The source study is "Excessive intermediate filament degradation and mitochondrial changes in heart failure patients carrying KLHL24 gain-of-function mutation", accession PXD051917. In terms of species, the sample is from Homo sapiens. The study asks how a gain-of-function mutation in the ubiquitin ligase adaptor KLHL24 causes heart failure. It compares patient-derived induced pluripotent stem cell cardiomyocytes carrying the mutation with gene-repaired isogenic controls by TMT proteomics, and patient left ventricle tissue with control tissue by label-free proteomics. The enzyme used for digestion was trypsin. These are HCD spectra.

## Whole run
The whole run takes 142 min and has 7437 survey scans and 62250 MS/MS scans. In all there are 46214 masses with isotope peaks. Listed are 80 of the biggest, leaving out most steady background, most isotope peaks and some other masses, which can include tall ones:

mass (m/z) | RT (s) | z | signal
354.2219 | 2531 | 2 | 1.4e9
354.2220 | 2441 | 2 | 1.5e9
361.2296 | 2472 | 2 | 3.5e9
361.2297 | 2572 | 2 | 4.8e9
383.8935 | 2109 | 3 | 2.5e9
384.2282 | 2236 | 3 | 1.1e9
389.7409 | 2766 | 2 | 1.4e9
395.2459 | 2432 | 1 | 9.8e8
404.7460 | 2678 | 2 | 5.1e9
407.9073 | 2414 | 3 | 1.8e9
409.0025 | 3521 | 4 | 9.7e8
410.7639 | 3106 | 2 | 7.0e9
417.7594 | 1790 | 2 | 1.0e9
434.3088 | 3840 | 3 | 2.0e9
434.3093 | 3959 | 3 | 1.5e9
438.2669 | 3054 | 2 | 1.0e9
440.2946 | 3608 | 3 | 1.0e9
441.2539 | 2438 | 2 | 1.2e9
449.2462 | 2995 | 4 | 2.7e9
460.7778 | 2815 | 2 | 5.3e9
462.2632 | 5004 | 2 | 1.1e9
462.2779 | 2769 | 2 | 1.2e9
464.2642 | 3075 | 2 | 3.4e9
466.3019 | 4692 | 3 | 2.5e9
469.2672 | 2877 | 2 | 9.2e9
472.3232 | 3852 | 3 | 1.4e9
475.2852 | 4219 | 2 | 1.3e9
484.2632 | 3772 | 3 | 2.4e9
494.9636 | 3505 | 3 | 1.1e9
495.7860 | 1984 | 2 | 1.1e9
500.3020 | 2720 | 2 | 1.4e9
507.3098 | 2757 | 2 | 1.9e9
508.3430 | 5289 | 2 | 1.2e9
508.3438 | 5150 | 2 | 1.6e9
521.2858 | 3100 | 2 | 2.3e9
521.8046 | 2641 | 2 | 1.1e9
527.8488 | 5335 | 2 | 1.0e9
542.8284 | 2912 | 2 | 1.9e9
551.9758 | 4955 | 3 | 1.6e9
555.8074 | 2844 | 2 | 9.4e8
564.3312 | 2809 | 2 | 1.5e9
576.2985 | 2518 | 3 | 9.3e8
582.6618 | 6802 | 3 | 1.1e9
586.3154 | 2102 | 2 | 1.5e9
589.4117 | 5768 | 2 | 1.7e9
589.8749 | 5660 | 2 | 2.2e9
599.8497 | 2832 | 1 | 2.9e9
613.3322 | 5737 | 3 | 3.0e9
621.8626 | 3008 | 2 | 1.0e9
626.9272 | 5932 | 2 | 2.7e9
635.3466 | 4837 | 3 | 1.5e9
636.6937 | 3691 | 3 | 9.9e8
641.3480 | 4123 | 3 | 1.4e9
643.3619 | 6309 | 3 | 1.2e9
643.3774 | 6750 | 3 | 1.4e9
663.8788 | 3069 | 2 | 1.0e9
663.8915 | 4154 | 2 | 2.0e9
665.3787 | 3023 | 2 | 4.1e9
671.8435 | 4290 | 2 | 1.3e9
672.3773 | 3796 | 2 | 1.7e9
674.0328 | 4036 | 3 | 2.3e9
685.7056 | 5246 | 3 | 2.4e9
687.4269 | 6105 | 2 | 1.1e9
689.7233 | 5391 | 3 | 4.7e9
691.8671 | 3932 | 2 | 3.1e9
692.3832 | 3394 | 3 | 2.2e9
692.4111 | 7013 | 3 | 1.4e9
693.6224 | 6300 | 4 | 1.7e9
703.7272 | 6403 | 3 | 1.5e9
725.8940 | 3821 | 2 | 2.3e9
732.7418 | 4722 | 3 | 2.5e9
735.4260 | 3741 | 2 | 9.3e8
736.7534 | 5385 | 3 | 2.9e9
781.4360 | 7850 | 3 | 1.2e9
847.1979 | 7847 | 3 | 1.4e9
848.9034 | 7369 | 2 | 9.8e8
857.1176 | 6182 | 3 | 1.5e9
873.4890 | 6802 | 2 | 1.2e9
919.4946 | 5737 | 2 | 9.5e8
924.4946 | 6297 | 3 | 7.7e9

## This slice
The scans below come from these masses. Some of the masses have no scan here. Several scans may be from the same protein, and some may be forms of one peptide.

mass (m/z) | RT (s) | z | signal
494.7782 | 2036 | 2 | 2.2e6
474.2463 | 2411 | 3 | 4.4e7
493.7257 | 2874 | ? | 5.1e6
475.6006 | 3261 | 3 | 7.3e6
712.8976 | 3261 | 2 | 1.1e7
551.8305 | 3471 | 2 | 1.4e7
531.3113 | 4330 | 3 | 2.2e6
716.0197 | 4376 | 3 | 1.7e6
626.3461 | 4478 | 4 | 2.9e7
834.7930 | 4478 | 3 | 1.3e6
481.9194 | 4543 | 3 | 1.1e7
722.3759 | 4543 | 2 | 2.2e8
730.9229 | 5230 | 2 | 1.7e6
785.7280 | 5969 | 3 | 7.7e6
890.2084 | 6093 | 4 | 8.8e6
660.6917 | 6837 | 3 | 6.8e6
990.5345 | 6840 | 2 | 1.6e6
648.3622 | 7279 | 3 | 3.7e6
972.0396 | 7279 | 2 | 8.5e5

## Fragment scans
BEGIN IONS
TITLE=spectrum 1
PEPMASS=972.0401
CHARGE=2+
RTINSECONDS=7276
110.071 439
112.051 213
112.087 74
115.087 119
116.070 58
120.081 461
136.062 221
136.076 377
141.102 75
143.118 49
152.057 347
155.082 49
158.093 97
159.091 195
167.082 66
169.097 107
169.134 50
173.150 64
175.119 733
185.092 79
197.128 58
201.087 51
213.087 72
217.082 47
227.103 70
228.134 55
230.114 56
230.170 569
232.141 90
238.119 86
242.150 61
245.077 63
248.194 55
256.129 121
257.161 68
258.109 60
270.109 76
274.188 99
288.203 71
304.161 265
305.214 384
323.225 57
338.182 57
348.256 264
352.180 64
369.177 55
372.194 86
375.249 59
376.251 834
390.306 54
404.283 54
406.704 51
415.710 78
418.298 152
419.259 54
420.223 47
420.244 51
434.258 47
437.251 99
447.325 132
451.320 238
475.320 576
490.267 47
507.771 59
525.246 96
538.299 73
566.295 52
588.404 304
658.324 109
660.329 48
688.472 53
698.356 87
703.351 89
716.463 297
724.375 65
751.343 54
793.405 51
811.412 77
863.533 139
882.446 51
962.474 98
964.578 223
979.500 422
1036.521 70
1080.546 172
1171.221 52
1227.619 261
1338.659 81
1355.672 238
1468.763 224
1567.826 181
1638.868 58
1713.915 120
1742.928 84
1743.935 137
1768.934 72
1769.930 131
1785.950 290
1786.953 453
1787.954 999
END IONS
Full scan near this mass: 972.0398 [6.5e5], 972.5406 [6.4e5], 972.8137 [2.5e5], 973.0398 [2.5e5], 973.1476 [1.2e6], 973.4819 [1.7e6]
Top candidate: (+304.21)-AVLQFTPASWTYVR
Match confidence: 99%
Source protein: Phosphatidylserine synthase 1 (PTDSS1, P48651)
Fragment matches:
112.09	immonium R-NH3
120.08	immonium F
136.08	immonium Y
141.10	PA-CO internal
158.09	y1-NH3
159.09	immonium W
169.10	PA internal
175.12	y1
238.12	PAS-H2O internal
242.15	LQ internal
256.13	PAS internal
257.16	y2-NH3
274.19	y2
305.21	intact tag
348.26	a1
376.25	b1
420.22	y3-NH3
437.25	y3
447.33	a2
475.32	b2
490.27	LQFT internal
538.30	y4
588.40	b3
688.47	a4
716.46	b4
724.38	y5
793.41	y6-H2O
811.41	y6
863.53	b5
882.45	y7
962.47	y8-NH3
964.58	b6
979.50	y8
1080.55	y9
1227.62	y10
1338.66	y11-NH3
1355.67	y11
1468.76	y12
1567.83	y13

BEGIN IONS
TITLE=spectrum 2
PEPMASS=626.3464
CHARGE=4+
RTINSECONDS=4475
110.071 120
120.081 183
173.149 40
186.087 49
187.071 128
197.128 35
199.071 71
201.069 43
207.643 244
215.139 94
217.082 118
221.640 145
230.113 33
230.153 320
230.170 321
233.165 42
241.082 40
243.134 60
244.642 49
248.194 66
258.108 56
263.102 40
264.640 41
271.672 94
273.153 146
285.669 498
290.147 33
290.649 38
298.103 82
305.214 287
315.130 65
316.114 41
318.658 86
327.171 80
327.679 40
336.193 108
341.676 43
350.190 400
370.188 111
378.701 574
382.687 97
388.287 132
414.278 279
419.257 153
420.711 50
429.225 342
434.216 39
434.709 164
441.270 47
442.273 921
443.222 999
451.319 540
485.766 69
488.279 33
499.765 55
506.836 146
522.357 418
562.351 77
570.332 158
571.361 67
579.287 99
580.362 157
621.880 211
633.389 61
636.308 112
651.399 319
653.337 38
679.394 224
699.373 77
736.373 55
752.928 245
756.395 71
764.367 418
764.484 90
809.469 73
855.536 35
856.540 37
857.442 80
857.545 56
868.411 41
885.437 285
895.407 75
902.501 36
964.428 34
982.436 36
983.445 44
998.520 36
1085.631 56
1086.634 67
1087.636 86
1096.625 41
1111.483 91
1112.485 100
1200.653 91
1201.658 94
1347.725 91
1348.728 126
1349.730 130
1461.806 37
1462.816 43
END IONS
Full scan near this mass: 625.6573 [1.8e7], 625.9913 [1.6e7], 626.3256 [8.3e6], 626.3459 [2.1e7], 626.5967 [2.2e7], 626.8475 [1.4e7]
Top candidate: (+304.21)-HQEGEIFDTEK(+304.21)EK(+304.21)
Match confidence: 99%
Source protein: Large ribosomal subunit protein eL6 (RPL6, Q02878)
Fragment matches:
110.07	immonium H
120.08	immonium F
187.07	EG internal
199.07	DT-H2O internal
215.14	EI-CO internal
217.08	DT internal
221.64	b1^2
230.11	QE-CO internal
243.13	EI internal
258.11	QE internal
263.10	FD internal
285.67	b2^2
298.10	EGE-H2O internal
305.21	intact tag
315.13	QEG internal
316.11	EGE internal
341.68	b3-NH3^2
350.19	b3^2
370.19	b4-NH3^2
378.70	b4^2
414.28	a1
434.22	b5-H2O^2
434.71	b5-NH3^2
442.27	b1
443.22	b5^2
451.32	y1
499.77	b6^2
506.84	y3^2
562.35	y2-H2O
570.33	b2
571.36	y4^2
580.36	y2
621.88	y5^2
679.39	y6^2
699.37	b3
752.93	y7^2
756.40	b4
809.47	y8^2
857.44	a5
868.41	b5-NH3
885.44	b5
902.50	y10^2
998.52	b6

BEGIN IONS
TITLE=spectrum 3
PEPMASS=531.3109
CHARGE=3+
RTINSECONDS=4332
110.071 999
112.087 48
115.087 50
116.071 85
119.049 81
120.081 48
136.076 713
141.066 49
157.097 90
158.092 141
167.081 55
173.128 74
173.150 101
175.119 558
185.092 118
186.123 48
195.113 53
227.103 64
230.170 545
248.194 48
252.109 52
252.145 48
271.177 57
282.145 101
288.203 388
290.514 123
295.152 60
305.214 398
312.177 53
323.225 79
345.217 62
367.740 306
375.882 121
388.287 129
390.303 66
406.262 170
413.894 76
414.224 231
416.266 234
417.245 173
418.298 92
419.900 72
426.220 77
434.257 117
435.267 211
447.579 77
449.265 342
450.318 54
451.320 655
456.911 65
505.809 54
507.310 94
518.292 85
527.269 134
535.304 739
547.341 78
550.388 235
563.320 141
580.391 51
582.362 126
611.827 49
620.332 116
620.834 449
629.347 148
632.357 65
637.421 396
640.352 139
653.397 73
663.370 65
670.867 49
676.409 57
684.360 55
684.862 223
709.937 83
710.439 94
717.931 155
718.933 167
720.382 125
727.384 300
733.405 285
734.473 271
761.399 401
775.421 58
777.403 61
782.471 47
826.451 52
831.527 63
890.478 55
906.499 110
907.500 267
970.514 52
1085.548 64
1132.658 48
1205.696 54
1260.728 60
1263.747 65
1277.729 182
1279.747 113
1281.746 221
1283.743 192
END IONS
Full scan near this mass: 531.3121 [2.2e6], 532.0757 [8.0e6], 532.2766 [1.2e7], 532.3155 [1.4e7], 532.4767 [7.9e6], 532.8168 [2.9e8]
Top candidate: (+304.21)-TEPEPPSVK(+304.21)
Match confidence: 99%
Source protein: DNA polymerase delta subunit 3 (POLD3, Q15054)
Fragment matches:
282.15	PPS internal
305.21	intact tag
367.74	y4^2
406.26	b1
416.27	y5^2
451.32	y1
507.31	a2
535.30	b2
550.39	y2
632.36	b3
637.42	y3
733.41	a4
734.47	y4
761.40	b4
831.53	y5

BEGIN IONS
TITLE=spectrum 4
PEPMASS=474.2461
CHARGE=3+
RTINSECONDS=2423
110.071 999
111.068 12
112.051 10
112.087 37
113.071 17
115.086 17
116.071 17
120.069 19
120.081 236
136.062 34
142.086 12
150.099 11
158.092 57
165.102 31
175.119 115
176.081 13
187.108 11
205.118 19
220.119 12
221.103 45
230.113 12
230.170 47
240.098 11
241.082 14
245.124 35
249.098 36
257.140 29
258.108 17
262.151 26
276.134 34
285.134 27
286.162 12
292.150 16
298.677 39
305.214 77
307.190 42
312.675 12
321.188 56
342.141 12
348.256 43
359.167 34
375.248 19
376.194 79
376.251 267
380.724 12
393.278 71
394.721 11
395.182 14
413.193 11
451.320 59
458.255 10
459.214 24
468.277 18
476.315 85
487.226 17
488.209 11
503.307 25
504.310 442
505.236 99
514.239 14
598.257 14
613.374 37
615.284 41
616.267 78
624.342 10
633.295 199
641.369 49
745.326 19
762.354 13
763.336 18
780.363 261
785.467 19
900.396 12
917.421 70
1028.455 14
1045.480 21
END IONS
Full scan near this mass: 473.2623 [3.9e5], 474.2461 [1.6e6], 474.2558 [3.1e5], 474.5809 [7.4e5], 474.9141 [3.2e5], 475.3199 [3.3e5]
Top candidate: (+304.21)-AQHFQENSR
Match confidence: 99%
Source protein: Propionyl-CoA carboxylase alpha chain, mitochondrial (PCCA, P05165)
Fragment matches:
110.07	immonium H
112.09	immonium R-NH3
120.08	immonium F
158.09	y1-NH3
175.12	y1
230.11	QE-CO internal
240.10	QE-H2O internal
245.12	y2-NH3
257.14	HF-CO internal
258.11	QE internal
262.15	y2
276.13	FQ internal
285.13	HF internal
305.21	intact tag
312.68	b3-NH3^2
321.19	b3^2
348.26	a1
359.17	y3-NH3
376.19	y3
376.25	b1
394.72	b4^2
413.19	QHF internal
459.21	y7^2
476.32	a2
487.23	y4-H2O
488.21	y4-NH3
504.31	b2
505.24	y4
514.24	y8-H2O^2
613.37	a3
615.28	y5-H2O
616.27	y5-NH3
624.34	b3-NH3
633.30	y5
641.37	b3
762.35	y6-H2O
763.34	y6-NH3
780.36	y6
900.40	y7-NH3
917.42	y7
1028.46	y8-NH3
1045.48	y8

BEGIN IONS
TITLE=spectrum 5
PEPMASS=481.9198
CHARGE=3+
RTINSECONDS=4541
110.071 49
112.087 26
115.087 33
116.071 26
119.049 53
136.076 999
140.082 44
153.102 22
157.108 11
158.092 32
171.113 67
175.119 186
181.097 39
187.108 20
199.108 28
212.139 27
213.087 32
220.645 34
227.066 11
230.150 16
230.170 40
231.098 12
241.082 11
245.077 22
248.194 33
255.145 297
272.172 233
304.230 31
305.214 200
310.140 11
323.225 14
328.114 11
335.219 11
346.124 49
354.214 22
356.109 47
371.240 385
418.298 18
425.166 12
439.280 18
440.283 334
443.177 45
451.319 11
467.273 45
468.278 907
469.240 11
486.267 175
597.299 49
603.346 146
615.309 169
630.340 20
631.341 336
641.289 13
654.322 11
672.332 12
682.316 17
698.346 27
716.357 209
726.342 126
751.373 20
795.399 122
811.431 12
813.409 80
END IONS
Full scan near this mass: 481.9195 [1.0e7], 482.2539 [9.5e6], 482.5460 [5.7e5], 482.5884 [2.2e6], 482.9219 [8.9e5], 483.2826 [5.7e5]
Top candidate: (+304.21)-YYPTEDVPR
Match confidence: 99%
Source protein: Large ribosomal subunit protein eL6 (RPL6, Q02878)
Fragment matches:
112.09	immonium R-NH3
136.08	immonium Y
157.11	y1-H2O
158.09	y1-NH3
171.11	PT-CO internal
175.12	y1
181.10	PT-H2O internal
199.11	PT internal
213.09	TE-H2O internal
227.07	ED-H2O internal
231.10	TE internal
245.08	ED internal
255.15	y2-NH3
272.17	y2
305.21	intact tag
328.11	TED-H2O internal
346.12	TED internal
354.21	y3-NH3
371.24	y3
440.28	a1
443.18	PTED internal
468.28	b1
469.24	y4-NH3
486.27	y4
597.30	y5-H2O
603.35	a2
615.31	y5
631.34	b2
698.35	y6-H2O
716.36	y6
795.40	y7-H2O
811.43	b4-H2O
813.41	y7

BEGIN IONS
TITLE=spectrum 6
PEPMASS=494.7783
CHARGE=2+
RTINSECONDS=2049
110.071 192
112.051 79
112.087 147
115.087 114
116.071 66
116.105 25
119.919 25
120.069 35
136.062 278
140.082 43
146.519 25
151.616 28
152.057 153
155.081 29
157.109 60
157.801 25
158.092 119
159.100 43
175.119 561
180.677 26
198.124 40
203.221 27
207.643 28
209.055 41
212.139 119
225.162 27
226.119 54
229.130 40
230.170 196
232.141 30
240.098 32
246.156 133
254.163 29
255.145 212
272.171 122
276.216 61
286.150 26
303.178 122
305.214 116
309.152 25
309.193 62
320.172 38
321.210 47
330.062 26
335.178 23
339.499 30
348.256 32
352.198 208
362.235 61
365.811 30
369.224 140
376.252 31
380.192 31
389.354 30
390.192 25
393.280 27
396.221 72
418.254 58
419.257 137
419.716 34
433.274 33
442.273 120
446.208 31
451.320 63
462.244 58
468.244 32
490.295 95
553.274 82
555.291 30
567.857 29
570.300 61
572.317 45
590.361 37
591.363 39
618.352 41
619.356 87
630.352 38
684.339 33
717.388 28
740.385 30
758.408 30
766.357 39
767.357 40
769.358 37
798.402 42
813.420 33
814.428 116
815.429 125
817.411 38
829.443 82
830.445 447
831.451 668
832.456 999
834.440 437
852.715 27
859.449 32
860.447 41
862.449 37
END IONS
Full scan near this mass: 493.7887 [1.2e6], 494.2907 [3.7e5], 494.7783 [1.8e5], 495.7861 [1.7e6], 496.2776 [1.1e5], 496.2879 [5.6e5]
Top candidate: not identified

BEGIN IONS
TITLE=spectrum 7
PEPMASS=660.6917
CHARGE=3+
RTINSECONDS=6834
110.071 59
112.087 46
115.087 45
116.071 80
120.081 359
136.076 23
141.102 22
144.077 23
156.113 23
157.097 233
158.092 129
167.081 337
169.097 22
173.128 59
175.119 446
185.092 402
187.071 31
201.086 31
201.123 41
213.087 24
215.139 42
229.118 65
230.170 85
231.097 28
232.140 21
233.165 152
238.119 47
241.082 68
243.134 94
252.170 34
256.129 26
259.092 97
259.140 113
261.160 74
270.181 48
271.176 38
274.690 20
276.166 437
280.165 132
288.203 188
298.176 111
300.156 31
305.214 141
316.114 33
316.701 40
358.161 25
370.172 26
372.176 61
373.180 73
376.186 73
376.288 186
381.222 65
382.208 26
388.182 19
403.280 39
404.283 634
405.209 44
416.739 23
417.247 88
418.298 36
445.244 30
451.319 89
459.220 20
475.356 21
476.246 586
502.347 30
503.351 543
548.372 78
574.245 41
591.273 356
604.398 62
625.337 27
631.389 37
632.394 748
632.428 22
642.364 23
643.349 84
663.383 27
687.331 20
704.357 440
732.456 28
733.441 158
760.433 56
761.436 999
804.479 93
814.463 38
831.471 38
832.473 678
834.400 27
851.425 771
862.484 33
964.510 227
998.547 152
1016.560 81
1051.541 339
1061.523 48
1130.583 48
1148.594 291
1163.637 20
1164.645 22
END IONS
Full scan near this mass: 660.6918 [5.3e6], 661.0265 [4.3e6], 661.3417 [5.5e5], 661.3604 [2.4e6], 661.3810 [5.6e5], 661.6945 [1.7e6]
Top candidate: (+304.21)-VVEEAPSIFLDAETR
Match confidence: 99%
Source protein: Propionyl-CoA carboxylase alpha chain, mitochondrial (PCCA, P05165)
Fragment matches:
112.09	immonium R-NH3
120.08	immonium F
141.10	AP-CO internal
157.10	PS-CO internal
158.09	y1-NH3
167.08	PS-H2O internal
169.10	AP internal
173.13	SI-CO internal
175.12	y1
185.09	PS internal
187.07	DA internal
201.09	EA internal
201.12	SI internal
213.09	ET-H2O internal
229.12	VE internal
231.10	ET internal
233.17	IF-CO internal
238.12	APS-H2O internal
241.08	EE-H2O internal
256.13	APS internal
259.09	EE internal
259.14	y2-NH3
261.16	IF internal
276.17	y2
280.17	PSI-H2O internal
298.18	PSI internal
300.16	LDA internal
305.21	intact tag
316.11	DAE internal
358.16	VEE internal
376.19	FLD internal
376.29	a1
388.18	y3-NH3
404.28	b1
405.21	y3
445.24	PSIF internal
459.22	y4-NH3
475.36	a2
476.25	y4
503.35	b2
574.25	y5-NH3
591.27	y5
604.40	a3
632.39	b3
687.33	y6-NH3
704.36	y6
733.44	a4
761.44	b4
804.48	a5
814.46	b5-H2O
832.47	b5
834.40	y7-NH3
851.43	y7
964.51	y8
998.55	b7-H2O
1016.56	b7
1051.54	y9
1130.58	y10-H2O
1148.59	y10

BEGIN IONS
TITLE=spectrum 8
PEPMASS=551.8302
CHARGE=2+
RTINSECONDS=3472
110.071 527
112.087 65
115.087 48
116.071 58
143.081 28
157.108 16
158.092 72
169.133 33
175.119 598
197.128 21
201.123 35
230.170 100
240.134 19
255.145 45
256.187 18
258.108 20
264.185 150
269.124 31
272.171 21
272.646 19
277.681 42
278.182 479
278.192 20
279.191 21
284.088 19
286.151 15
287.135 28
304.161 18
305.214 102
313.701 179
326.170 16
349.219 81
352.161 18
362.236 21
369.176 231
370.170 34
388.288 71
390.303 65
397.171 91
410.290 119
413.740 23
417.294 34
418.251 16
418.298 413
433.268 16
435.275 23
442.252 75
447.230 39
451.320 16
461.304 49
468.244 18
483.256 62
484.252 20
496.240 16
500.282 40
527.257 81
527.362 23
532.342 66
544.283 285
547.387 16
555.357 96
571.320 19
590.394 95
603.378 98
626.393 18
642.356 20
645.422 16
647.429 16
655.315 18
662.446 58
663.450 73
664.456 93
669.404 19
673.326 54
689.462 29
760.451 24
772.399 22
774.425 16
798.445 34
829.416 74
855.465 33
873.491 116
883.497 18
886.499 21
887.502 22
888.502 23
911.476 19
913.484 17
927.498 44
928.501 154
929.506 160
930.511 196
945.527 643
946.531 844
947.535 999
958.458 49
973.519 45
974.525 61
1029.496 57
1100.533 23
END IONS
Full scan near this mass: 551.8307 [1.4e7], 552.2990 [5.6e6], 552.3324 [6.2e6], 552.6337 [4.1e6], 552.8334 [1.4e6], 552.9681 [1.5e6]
Top candidate: (+304.21)-GVAAPVER
Match confidence: 90%
Source protein: Peptide deformylase, mitochondrial (PDF, Q9HBH1)
Fragment matches:
112.09	immonium R-NH3
157.11	y1-H2O
158.09	y1-NH3
175.12	y1
286.15	y2-H2O
287.14	y2-NH3
304.16	y2
305.21	intact tag
362.24	b1
461.30	b2
483.26	y4-NH3
500.28	y4
532.34	b3
571.32	y5
603.38	b4
642.36	y6

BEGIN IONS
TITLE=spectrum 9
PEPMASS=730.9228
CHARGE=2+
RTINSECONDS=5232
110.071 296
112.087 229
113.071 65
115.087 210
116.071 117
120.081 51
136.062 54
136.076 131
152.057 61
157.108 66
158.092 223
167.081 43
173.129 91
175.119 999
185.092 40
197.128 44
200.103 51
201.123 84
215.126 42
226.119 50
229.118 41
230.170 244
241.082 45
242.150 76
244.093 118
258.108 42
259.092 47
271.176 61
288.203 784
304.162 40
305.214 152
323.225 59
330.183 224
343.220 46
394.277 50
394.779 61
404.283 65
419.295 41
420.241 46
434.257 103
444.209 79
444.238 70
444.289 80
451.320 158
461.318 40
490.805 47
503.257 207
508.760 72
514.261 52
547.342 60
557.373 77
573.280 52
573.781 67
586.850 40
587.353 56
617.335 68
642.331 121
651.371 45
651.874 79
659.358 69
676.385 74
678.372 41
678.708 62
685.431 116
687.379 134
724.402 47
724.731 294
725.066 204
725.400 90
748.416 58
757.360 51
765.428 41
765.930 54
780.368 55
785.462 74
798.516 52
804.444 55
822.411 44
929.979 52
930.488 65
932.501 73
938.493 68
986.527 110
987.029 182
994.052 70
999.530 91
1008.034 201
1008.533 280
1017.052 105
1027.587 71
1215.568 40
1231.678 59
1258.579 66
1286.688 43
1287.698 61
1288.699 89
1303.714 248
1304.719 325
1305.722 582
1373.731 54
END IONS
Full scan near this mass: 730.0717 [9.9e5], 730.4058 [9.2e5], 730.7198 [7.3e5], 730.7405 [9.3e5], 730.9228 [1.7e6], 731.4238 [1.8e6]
Top candidate: (+304.21)-ELEQQLAAVR
Match confidence: 65%
Source protein: Sesquipedalian-1 (PHETA1, Q8N4B1), if the peptide is right
Fragment matches:
112.09	immonium R-NH3
157.11	y1-H2O
158.09	y1-NH3
175.12	y1
305.21	intact tag
434.26	b1
547.34	b2
676.39	b3
785.46	y7
804.44	b4
932.50	b5
1027.59	y9

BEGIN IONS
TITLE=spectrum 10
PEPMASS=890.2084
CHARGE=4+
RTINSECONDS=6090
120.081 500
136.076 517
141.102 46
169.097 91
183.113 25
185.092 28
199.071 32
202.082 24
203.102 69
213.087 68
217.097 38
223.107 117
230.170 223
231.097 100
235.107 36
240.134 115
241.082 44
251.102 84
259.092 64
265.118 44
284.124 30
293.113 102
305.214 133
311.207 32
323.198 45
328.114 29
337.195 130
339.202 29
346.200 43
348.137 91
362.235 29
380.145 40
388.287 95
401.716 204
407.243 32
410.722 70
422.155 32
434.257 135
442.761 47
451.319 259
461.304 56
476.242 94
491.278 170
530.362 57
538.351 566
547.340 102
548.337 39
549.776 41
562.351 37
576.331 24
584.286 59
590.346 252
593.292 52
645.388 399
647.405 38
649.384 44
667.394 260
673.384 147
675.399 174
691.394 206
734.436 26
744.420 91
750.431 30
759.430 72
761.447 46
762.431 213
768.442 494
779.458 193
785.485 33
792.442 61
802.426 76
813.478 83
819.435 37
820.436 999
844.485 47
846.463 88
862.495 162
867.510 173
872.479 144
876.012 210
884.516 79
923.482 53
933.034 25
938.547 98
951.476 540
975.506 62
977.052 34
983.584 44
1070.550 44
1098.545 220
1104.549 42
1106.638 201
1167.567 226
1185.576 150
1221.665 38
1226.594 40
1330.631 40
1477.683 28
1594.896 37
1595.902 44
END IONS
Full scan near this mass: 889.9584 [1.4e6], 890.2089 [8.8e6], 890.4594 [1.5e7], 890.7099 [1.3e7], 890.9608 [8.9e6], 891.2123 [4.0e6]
Top candidate: (+304.21)-GEVTEMFSYEESNPK(+304.21)DPAAVTESK(+304.21)
Match confidence: 99%
Source protein: Signal peptide peptidase (HM13, Q8TCT9)
Fragment matches:
120.08	immonium F
136.08	immonium Y
141.10	PA-CO internal
169.10	PA internal
185.09	DP-CO internal
202.08	SN internal
203.10	TE-CO internal
213.09	DP internal
217.10	FS-H2O internal
223.11	SY-CO internal
231.10	TE internal
235.11	FS internal
240.13	PAA internal
241.08	EE-H2O internal
251.10	SY internal
259.09	EE internal
265.12	YE-CO internal
284.12	DPA internal
293.11	YE internal
305.21	intact tag
339.20	PAAV internal
362.24	b1
380.15	SYE internal
422.16	YEE internal
434.26	y5^2
451.32	y1
491.28	b2
530.36	PK(+304.21) internal
538.35	y2
548.34	K(+304.21)D internal
562.35	a3
590.35	b3
645.39	PK(+304.21)D internal
649.38	y3-H2O
667.39	y3
673.38	b4-H2O
691.39	b4
750.43	y4-H2O
759.43	NPK(+304.21)D internal
768.44	y4
792.44	a5
802.43	b5-H2O
813.48	PK(+304.21)DPA internal
820.44	b5
867.51	y5
876.01	y11^2
884.52	PK(+304.21)DPAA internal
923.48	a6
933.03	y12^2
938.55	y6
951.48	b6
1070.55	a7
1098.55	b7
1106.64	y8
1167.57	b8-H2O
1185.58	b8
1221.67	y9
1226.59	b16^2
1330.63	b9-H2O
1477.68	b10

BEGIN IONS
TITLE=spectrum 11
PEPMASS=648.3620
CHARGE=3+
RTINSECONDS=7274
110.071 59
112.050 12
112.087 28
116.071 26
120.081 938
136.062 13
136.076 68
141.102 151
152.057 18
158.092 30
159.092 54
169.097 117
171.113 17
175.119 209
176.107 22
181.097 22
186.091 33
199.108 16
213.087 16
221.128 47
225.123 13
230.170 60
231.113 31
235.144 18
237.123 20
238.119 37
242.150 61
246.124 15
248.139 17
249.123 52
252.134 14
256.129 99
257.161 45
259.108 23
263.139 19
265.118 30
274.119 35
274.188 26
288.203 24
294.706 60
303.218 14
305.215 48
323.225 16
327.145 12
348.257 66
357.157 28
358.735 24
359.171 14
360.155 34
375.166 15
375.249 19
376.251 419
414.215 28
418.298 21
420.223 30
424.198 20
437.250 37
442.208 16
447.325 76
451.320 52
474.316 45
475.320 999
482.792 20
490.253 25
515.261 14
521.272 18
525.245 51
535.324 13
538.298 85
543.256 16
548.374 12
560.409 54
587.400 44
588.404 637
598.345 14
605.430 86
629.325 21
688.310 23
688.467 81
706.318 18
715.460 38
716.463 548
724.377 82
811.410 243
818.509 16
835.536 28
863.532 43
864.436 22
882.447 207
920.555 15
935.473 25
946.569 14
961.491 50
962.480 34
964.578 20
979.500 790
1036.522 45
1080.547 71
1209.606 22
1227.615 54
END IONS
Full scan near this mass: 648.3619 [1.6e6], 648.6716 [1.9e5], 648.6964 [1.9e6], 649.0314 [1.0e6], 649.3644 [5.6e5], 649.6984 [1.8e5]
The same neutral mass as scan 1, at another charge and at about the same time. Shared peaks include that scan's y3, y4, y5, y6, y7, y8, y9 and y10.
Top candidate: (+304.21)-AVLQFTPASWTYVR
Match confidence: 99%
Source protein: Phosphatidylserine synthase 1 (PTDSS1, P48651)
Fragment matches:
112.09	immonium R-NH3
120.08	immonium F
136.08	immonium Y
141.10	PA-CO internal
158.09	y1-NH3
159.09	immonium W
169.10	PA internal
171.11	TP-CO internal
175.12	y1
181.10	TP-H2O internal
199.11	TP internal
221.13	FT-CO internal
231.11	FT-H2O internal
235.14	YV-CO internal
237.12	TY-CO internal
238.12	PAS-H2O internal
242.15	LQ internal
246.12	SW-CO internal
249.12	FT internal
256.13	PAS internal
257.16	y2-NH3
263.14	YV internal
265.12	TY internal
274.12	SW internal
274.19	y2
305.22	intact tag
348.26	a1
357.16	SWT-H2O internal
375.17	SWT internal
376.25	b1
420.22	y3-NH3
437.25	y3
442.21	PASW internal
447.33	a2
475.32	b2
490.25	y8^2
521.27	y4-NH3
538.30	y4
543.26	PASWT internal
560.41	a3
588.40	b3
688.47	a4
706.32	PASWTY internal
716.46	b4
724.38	y5
811.41	y6
835.54	a5
863.53	b5
864.44	y7-H2O
882.45	y7
946.57	b6-H2O
961.49	y8-H2O
962.48	y8-NH3
964.58	b6
979.50	y8
1080.55	y9
1209.61	y10-H2O
1227.62	y10

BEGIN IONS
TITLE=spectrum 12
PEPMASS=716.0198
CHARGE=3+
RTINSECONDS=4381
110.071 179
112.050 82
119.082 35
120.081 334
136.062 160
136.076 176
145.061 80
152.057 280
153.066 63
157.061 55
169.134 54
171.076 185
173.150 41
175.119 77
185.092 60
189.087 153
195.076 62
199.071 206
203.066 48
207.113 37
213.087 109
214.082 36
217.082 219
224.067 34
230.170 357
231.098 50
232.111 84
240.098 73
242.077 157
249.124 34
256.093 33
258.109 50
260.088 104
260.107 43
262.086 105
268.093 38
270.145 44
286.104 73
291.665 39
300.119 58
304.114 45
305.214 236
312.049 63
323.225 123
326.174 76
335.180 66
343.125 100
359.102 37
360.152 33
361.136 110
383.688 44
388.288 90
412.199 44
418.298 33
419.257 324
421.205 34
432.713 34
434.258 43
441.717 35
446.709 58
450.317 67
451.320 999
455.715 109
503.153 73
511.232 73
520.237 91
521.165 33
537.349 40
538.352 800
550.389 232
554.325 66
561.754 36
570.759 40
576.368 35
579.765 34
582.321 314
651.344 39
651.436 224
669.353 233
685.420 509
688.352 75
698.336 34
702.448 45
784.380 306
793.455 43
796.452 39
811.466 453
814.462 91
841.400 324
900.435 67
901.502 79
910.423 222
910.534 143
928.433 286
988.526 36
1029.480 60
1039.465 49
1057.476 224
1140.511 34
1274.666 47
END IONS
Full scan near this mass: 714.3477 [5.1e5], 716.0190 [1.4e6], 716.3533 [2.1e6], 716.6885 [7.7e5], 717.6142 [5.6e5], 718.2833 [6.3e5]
Top candidate: (+304.21)-NYSDGSETSSEFSK(+304.21)
Match confidence: 99%
Source protein: Oxysterol-binding protein-related protein 3 (OSBPL3, Q9H4L5)
Fragment matches:
120.08	immonium F
136.08	immonium Y
145.06	GS internal
171.08	TS-H2O internal
189.09	TS internal
199.07	SE-H2O internal
203.07	SD internal
213.09	ET-H2O internal
217.08	SE internal
231.10	ET internal
242.08	SDG-H2O internal
260.09	SDG internal
286.10	SSE-H2O internal
304.11	SSE internal
305.21	intact tag
419.26	b1
451.32	y1
538.35	y2
554.33	a2
582.32	b2
651.34	b3-H2O
669.35	b3
685.42	y3
784.38	b4
796.45	y4-H2O
814.46	y4
841.40	b5
900.44	a6
901.50	y5
910.42	b6-H2O
928.43	b6
988.53	y6
1029.48	a7
1039.47	b7-H2O
1057.48	b7
1140.51	b8-H2O

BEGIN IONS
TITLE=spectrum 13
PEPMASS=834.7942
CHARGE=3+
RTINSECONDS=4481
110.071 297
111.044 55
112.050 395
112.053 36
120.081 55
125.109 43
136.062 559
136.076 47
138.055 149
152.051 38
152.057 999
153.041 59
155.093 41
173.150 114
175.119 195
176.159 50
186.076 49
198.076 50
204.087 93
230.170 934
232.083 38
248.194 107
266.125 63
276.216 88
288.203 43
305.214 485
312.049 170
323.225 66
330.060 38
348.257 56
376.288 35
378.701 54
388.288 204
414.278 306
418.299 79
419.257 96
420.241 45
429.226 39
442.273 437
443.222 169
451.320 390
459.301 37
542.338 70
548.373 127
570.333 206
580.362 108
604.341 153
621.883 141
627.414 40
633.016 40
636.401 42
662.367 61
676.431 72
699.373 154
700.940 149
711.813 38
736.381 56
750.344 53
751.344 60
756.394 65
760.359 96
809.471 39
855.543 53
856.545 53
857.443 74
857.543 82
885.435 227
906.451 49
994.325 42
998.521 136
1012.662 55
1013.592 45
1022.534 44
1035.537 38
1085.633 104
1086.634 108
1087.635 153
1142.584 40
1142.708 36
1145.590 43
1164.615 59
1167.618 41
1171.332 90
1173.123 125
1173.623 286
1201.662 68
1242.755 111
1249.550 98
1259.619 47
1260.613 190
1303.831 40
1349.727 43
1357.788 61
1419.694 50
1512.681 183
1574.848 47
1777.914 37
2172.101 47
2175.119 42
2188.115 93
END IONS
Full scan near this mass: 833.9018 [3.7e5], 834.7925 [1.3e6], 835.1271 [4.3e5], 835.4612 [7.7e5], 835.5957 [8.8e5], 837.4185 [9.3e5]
The same neutral mass as scan 2, in a different charge state and at about the same time. Recurring here: scan 2's b4^2, b5, b5^2, b6, y1, y2, y5^2 and y8^2.
Top candidate: (+304.21)-HQEGEIFDTEK(+304.21)EK(+304.21)
Match confidence: 99%
Source protein: Large ribosomal subunit protein eL6 (RPL6, Q02878)
Fragment matches:
110.07	immonium H
120.08	immonium F
305.21	intact tag
378.70	b4^2
414.28	a1
442.27	b1
443.22	b5^2
451.32	y1
542.34	a2
570.33	b2
580.36	y2
621.88	y5^2
699.37	b3
756.39	b4
809.47	y8^2
857.44	a5
885.44	b5
998.52	b6
1012.66	y3
1022.53	y12-NH3^2
1145.59	b7
1242.76	y5
1260.61	b8
1357.79	y6

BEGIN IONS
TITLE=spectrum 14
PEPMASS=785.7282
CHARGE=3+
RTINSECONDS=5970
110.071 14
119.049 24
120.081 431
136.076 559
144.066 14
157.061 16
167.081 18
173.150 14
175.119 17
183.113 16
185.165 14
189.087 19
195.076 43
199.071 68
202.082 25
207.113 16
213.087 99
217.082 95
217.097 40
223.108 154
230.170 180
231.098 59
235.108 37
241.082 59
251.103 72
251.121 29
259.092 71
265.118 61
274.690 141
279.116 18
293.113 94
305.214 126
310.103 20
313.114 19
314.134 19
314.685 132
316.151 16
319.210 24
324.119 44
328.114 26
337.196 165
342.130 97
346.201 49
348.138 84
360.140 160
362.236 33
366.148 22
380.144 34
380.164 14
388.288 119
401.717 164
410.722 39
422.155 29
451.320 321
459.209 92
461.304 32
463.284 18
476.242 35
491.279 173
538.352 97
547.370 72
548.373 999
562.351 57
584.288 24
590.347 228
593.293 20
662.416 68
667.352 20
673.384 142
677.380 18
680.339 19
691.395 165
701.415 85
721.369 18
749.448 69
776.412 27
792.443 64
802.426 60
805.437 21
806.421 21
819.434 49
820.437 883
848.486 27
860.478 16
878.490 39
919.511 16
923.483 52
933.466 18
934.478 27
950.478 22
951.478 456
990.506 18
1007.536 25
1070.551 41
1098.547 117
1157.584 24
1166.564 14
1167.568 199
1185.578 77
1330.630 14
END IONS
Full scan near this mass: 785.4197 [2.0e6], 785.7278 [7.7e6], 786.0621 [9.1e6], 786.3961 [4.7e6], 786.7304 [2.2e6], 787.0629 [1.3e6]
Relative to scan 10, this peptide measures about 1202.64 Da lighter. The peaks in common include that scan's b2, b3, b4, b5, b6, b7, b8 and y1. Moved by the same mass, divided by the ion's charge: that scan's y11^2 to 274.69 (y2^2 here).
Top candidate: (+304.21)-GEVTEMFSYEESNPK(+304.21)
Match confidence: 99%
Source protein: Signal peptide peptidase (HM13, Q8TCT9)
Fragment matches:
120.08	immonium F
136.08	immonium Y
189.09	ES-CO internal
199.07	ES-H2O internal
202.08	SN internal
207.11	FS-CO internal
213.09	TE-H2O internal
217.08	ES internal
217.10	FS-H2O internal
223.11	SY-CO internal
231.10	TE internal
235.11	FS internal
241.08	EE-H2O internal
251.10	SY internal
251.12	MF-CO internal
259.09	EE internal
265.12	YE-CO internal
274.69	y2^2
279.12	MF internal
293.11	YE internal
305.21	intact tag
348.14	MFS-H2O internal
362.24	b1
366.15	MFS internal
380.14	SYE internal
422.16	YEE internal
451.32	y1
459.21	EVTE internal
463.28	a2
491.28	b2
548.37	y2
562.35	a3
590.35	b3
662.42	y3
673.38	b4-H2O
691.40	b4
749.45	y4
792.44	a5
802.43	b5-H2O
820.44	b5
860.48	y5-H2O
878.49	y5
923.48	a6
933.47	b6-H2O
951.48	b6
990.51	y6-NH3
1007.54	y6
1070.55	a7
1098.55	b7
1157.58	a8
1167.57	b8-H2O
1185.58	b8
1330.63	b9-H2O

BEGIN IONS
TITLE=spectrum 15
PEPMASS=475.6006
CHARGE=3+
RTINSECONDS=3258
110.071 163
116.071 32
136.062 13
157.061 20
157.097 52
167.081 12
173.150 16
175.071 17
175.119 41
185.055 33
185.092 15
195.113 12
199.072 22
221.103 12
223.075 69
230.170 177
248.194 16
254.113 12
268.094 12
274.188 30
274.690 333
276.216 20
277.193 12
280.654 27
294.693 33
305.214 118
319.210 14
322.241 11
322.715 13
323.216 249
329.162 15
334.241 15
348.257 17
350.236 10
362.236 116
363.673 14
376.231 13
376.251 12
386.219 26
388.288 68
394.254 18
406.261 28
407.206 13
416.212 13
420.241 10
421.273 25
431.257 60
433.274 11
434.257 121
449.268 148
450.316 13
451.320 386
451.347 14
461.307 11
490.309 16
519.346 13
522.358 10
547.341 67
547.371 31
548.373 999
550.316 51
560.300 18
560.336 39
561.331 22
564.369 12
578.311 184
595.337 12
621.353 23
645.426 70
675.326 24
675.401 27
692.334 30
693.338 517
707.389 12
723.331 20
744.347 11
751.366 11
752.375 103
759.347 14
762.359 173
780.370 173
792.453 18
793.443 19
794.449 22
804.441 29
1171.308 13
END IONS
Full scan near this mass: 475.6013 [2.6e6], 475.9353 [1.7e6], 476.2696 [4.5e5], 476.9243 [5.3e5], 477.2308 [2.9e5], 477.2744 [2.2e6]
Top candidate: (+304.21)-GSEDSPPK(+304.21)
Match confidence: 99%
Source protein: Phosphatidylserine synthase 1 (PTDSS1, P48651)
Fragment matches:
157.10	SP-CO internal
167.08	SP-H2O internal
185.09	SP internal
195.11	PP internal
274.69	y2^2
305.21	intact tag
323.22	y3^2
334.24	a1
362.24	b1
421.27	a2
431.26	b2-H2O
449.27	b2
451.32	y1
548.37	y2
550.32	a3
560.30	b3-H2O
578.31	b3
645.43	y3
675.33	b4-H2O
693.34	b4
752.38	a5
762.36	b5-H2O
780.37	b5

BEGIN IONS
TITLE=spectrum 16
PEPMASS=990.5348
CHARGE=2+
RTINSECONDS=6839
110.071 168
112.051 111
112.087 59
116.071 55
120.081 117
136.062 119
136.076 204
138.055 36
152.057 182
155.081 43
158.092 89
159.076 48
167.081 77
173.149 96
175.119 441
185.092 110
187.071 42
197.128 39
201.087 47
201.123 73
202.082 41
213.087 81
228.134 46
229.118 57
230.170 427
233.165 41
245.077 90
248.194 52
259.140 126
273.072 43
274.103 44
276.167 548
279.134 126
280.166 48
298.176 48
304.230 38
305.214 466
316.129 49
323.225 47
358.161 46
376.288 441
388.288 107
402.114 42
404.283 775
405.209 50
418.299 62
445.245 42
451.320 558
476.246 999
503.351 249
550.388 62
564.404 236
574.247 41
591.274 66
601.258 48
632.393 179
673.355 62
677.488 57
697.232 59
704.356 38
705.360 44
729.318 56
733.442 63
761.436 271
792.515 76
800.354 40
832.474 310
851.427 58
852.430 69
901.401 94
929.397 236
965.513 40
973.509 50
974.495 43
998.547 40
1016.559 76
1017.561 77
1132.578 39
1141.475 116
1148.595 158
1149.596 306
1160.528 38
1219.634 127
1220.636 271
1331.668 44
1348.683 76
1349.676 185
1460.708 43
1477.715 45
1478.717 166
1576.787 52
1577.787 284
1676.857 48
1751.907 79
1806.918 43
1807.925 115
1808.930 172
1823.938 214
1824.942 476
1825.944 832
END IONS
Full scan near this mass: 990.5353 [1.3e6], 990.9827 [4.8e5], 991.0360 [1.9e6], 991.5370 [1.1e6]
Same neutral mass as scan 7, in a different charge state and at about the same time. The peaks in common include scan 7's y1, y2, y3, y4, y5, y6, y7 and y10.
Top candidate: (+304.21)-VVEEAPSIFLDAETR
Match confidence: 99%
Source protein: Propionyl-CoA carboxylase alpha chain, mitochondrial (PCCA, P05165)
Fragment matches:
112.09	immonium R-NH3
120.08	immonium F
158.09	y1-NH3
175.12	y1
259.14	y2-NH3
276.17	y2
280.17	PSI-H2O internal
298.18	PSI internal
305.21	intact tag
358.16	VEE internal
376.29	a1
404.28	b1
405.21	y3
445.25	PSIF internal
476.25	y4
503.35	b2
574.25	y5-NH3
591.27	y5
632.39	b3
673.36	PSIFLD internal
704.36	y6
733.44	a4
761.44	b4
832.47	b5
851.43	y7
998.55	b7-H2O
1016.56	b7
1017.56	b7 13C
1148.60	y10
1219.63	y11
1348.68	y12
1477.72	y13
1576.79	y14

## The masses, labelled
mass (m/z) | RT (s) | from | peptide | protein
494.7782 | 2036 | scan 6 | unassigned | -
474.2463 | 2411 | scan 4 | (+304.21)-AQHFQENSR | PCCA
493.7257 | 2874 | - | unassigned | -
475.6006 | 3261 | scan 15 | (+304.21)-GSEDSPPK(+304.21) | PTDSS1
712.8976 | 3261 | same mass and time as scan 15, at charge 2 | (+304.21)-GSEDSPPK(+304.21) | PTDSS1
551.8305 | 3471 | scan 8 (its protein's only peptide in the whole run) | (+304.21)-GVAAPVER | PDF (rests on one peptide)
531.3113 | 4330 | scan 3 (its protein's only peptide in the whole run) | (+304.21)-TEPEPPSVK(+304.21) | POLD3 (rests on one peptide)
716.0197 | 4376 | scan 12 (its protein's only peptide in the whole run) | (+304.21)-NYSDGSETSSEFSK(+304.21) | OSBPL3 (rests on one peptide)
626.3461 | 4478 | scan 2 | (+304.21)-HQEGEIFDTEK(+304.21)EK(+304.21) | RPL6
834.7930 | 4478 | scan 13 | (+304.21)-HQEGEIFDTEK(+304.21)EK(+304.21) | RPL6
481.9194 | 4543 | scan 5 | (+304.21)-YYPTEDVPR | RPL6
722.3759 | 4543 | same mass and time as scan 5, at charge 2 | (+304.21)-YYPTEDVPR | RPL6
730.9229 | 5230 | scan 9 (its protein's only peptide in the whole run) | (+304.21)-ELEQQLAAVR (uncertain) | PHETA1, if the peptide is right (rests on one peptide)
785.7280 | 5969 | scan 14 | (+304.21)-GEVTEMFSYEESNPK(+304.21) | HM13
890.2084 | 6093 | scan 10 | (+304.21)-GEVTEMFSYEESNPK(+304.21)DPAAVTESK(+304.21) | HM13
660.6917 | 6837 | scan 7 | (+304.21)-VVEEAPSIFLDAETR | PCCA
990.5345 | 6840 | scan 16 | (+304.21)-VVEEAPSIFLDAETR | PCCA
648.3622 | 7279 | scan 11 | (+304.21)-AVLQFTPASWTYVR | PTDSS1
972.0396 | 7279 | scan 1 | (+304.21)-AVLQFTPASWTYVR | PTDSS1

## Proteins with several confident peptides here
- Scans 1, 11 and 15: 2 peptides of Phosphatidylserine synthase 1 (PTDSS1, P48651). These scans cover residues 263-276 and 438-445 of its 473 residues.
- Scans 2, 5 and 13: 2 peptides of Large ribosomal subunit protein eL6 (RPL6, Q02878). These scans cover residues 115-123 and 227-239 of its 288 residues.
- Scans 4, 7 and 16: 2 peptides of Propionyl-CoA carboxylase alpha chain, mitochondrial (PCCA, P05165). These scans cover residues 299-313 and 540-548 of its 728 residues.
- Scans 10 and 14: 2 peptides of Signal peptide peptidase (HM13, Q8TCT9). These scans cover residues 338-361 of its 377 residues.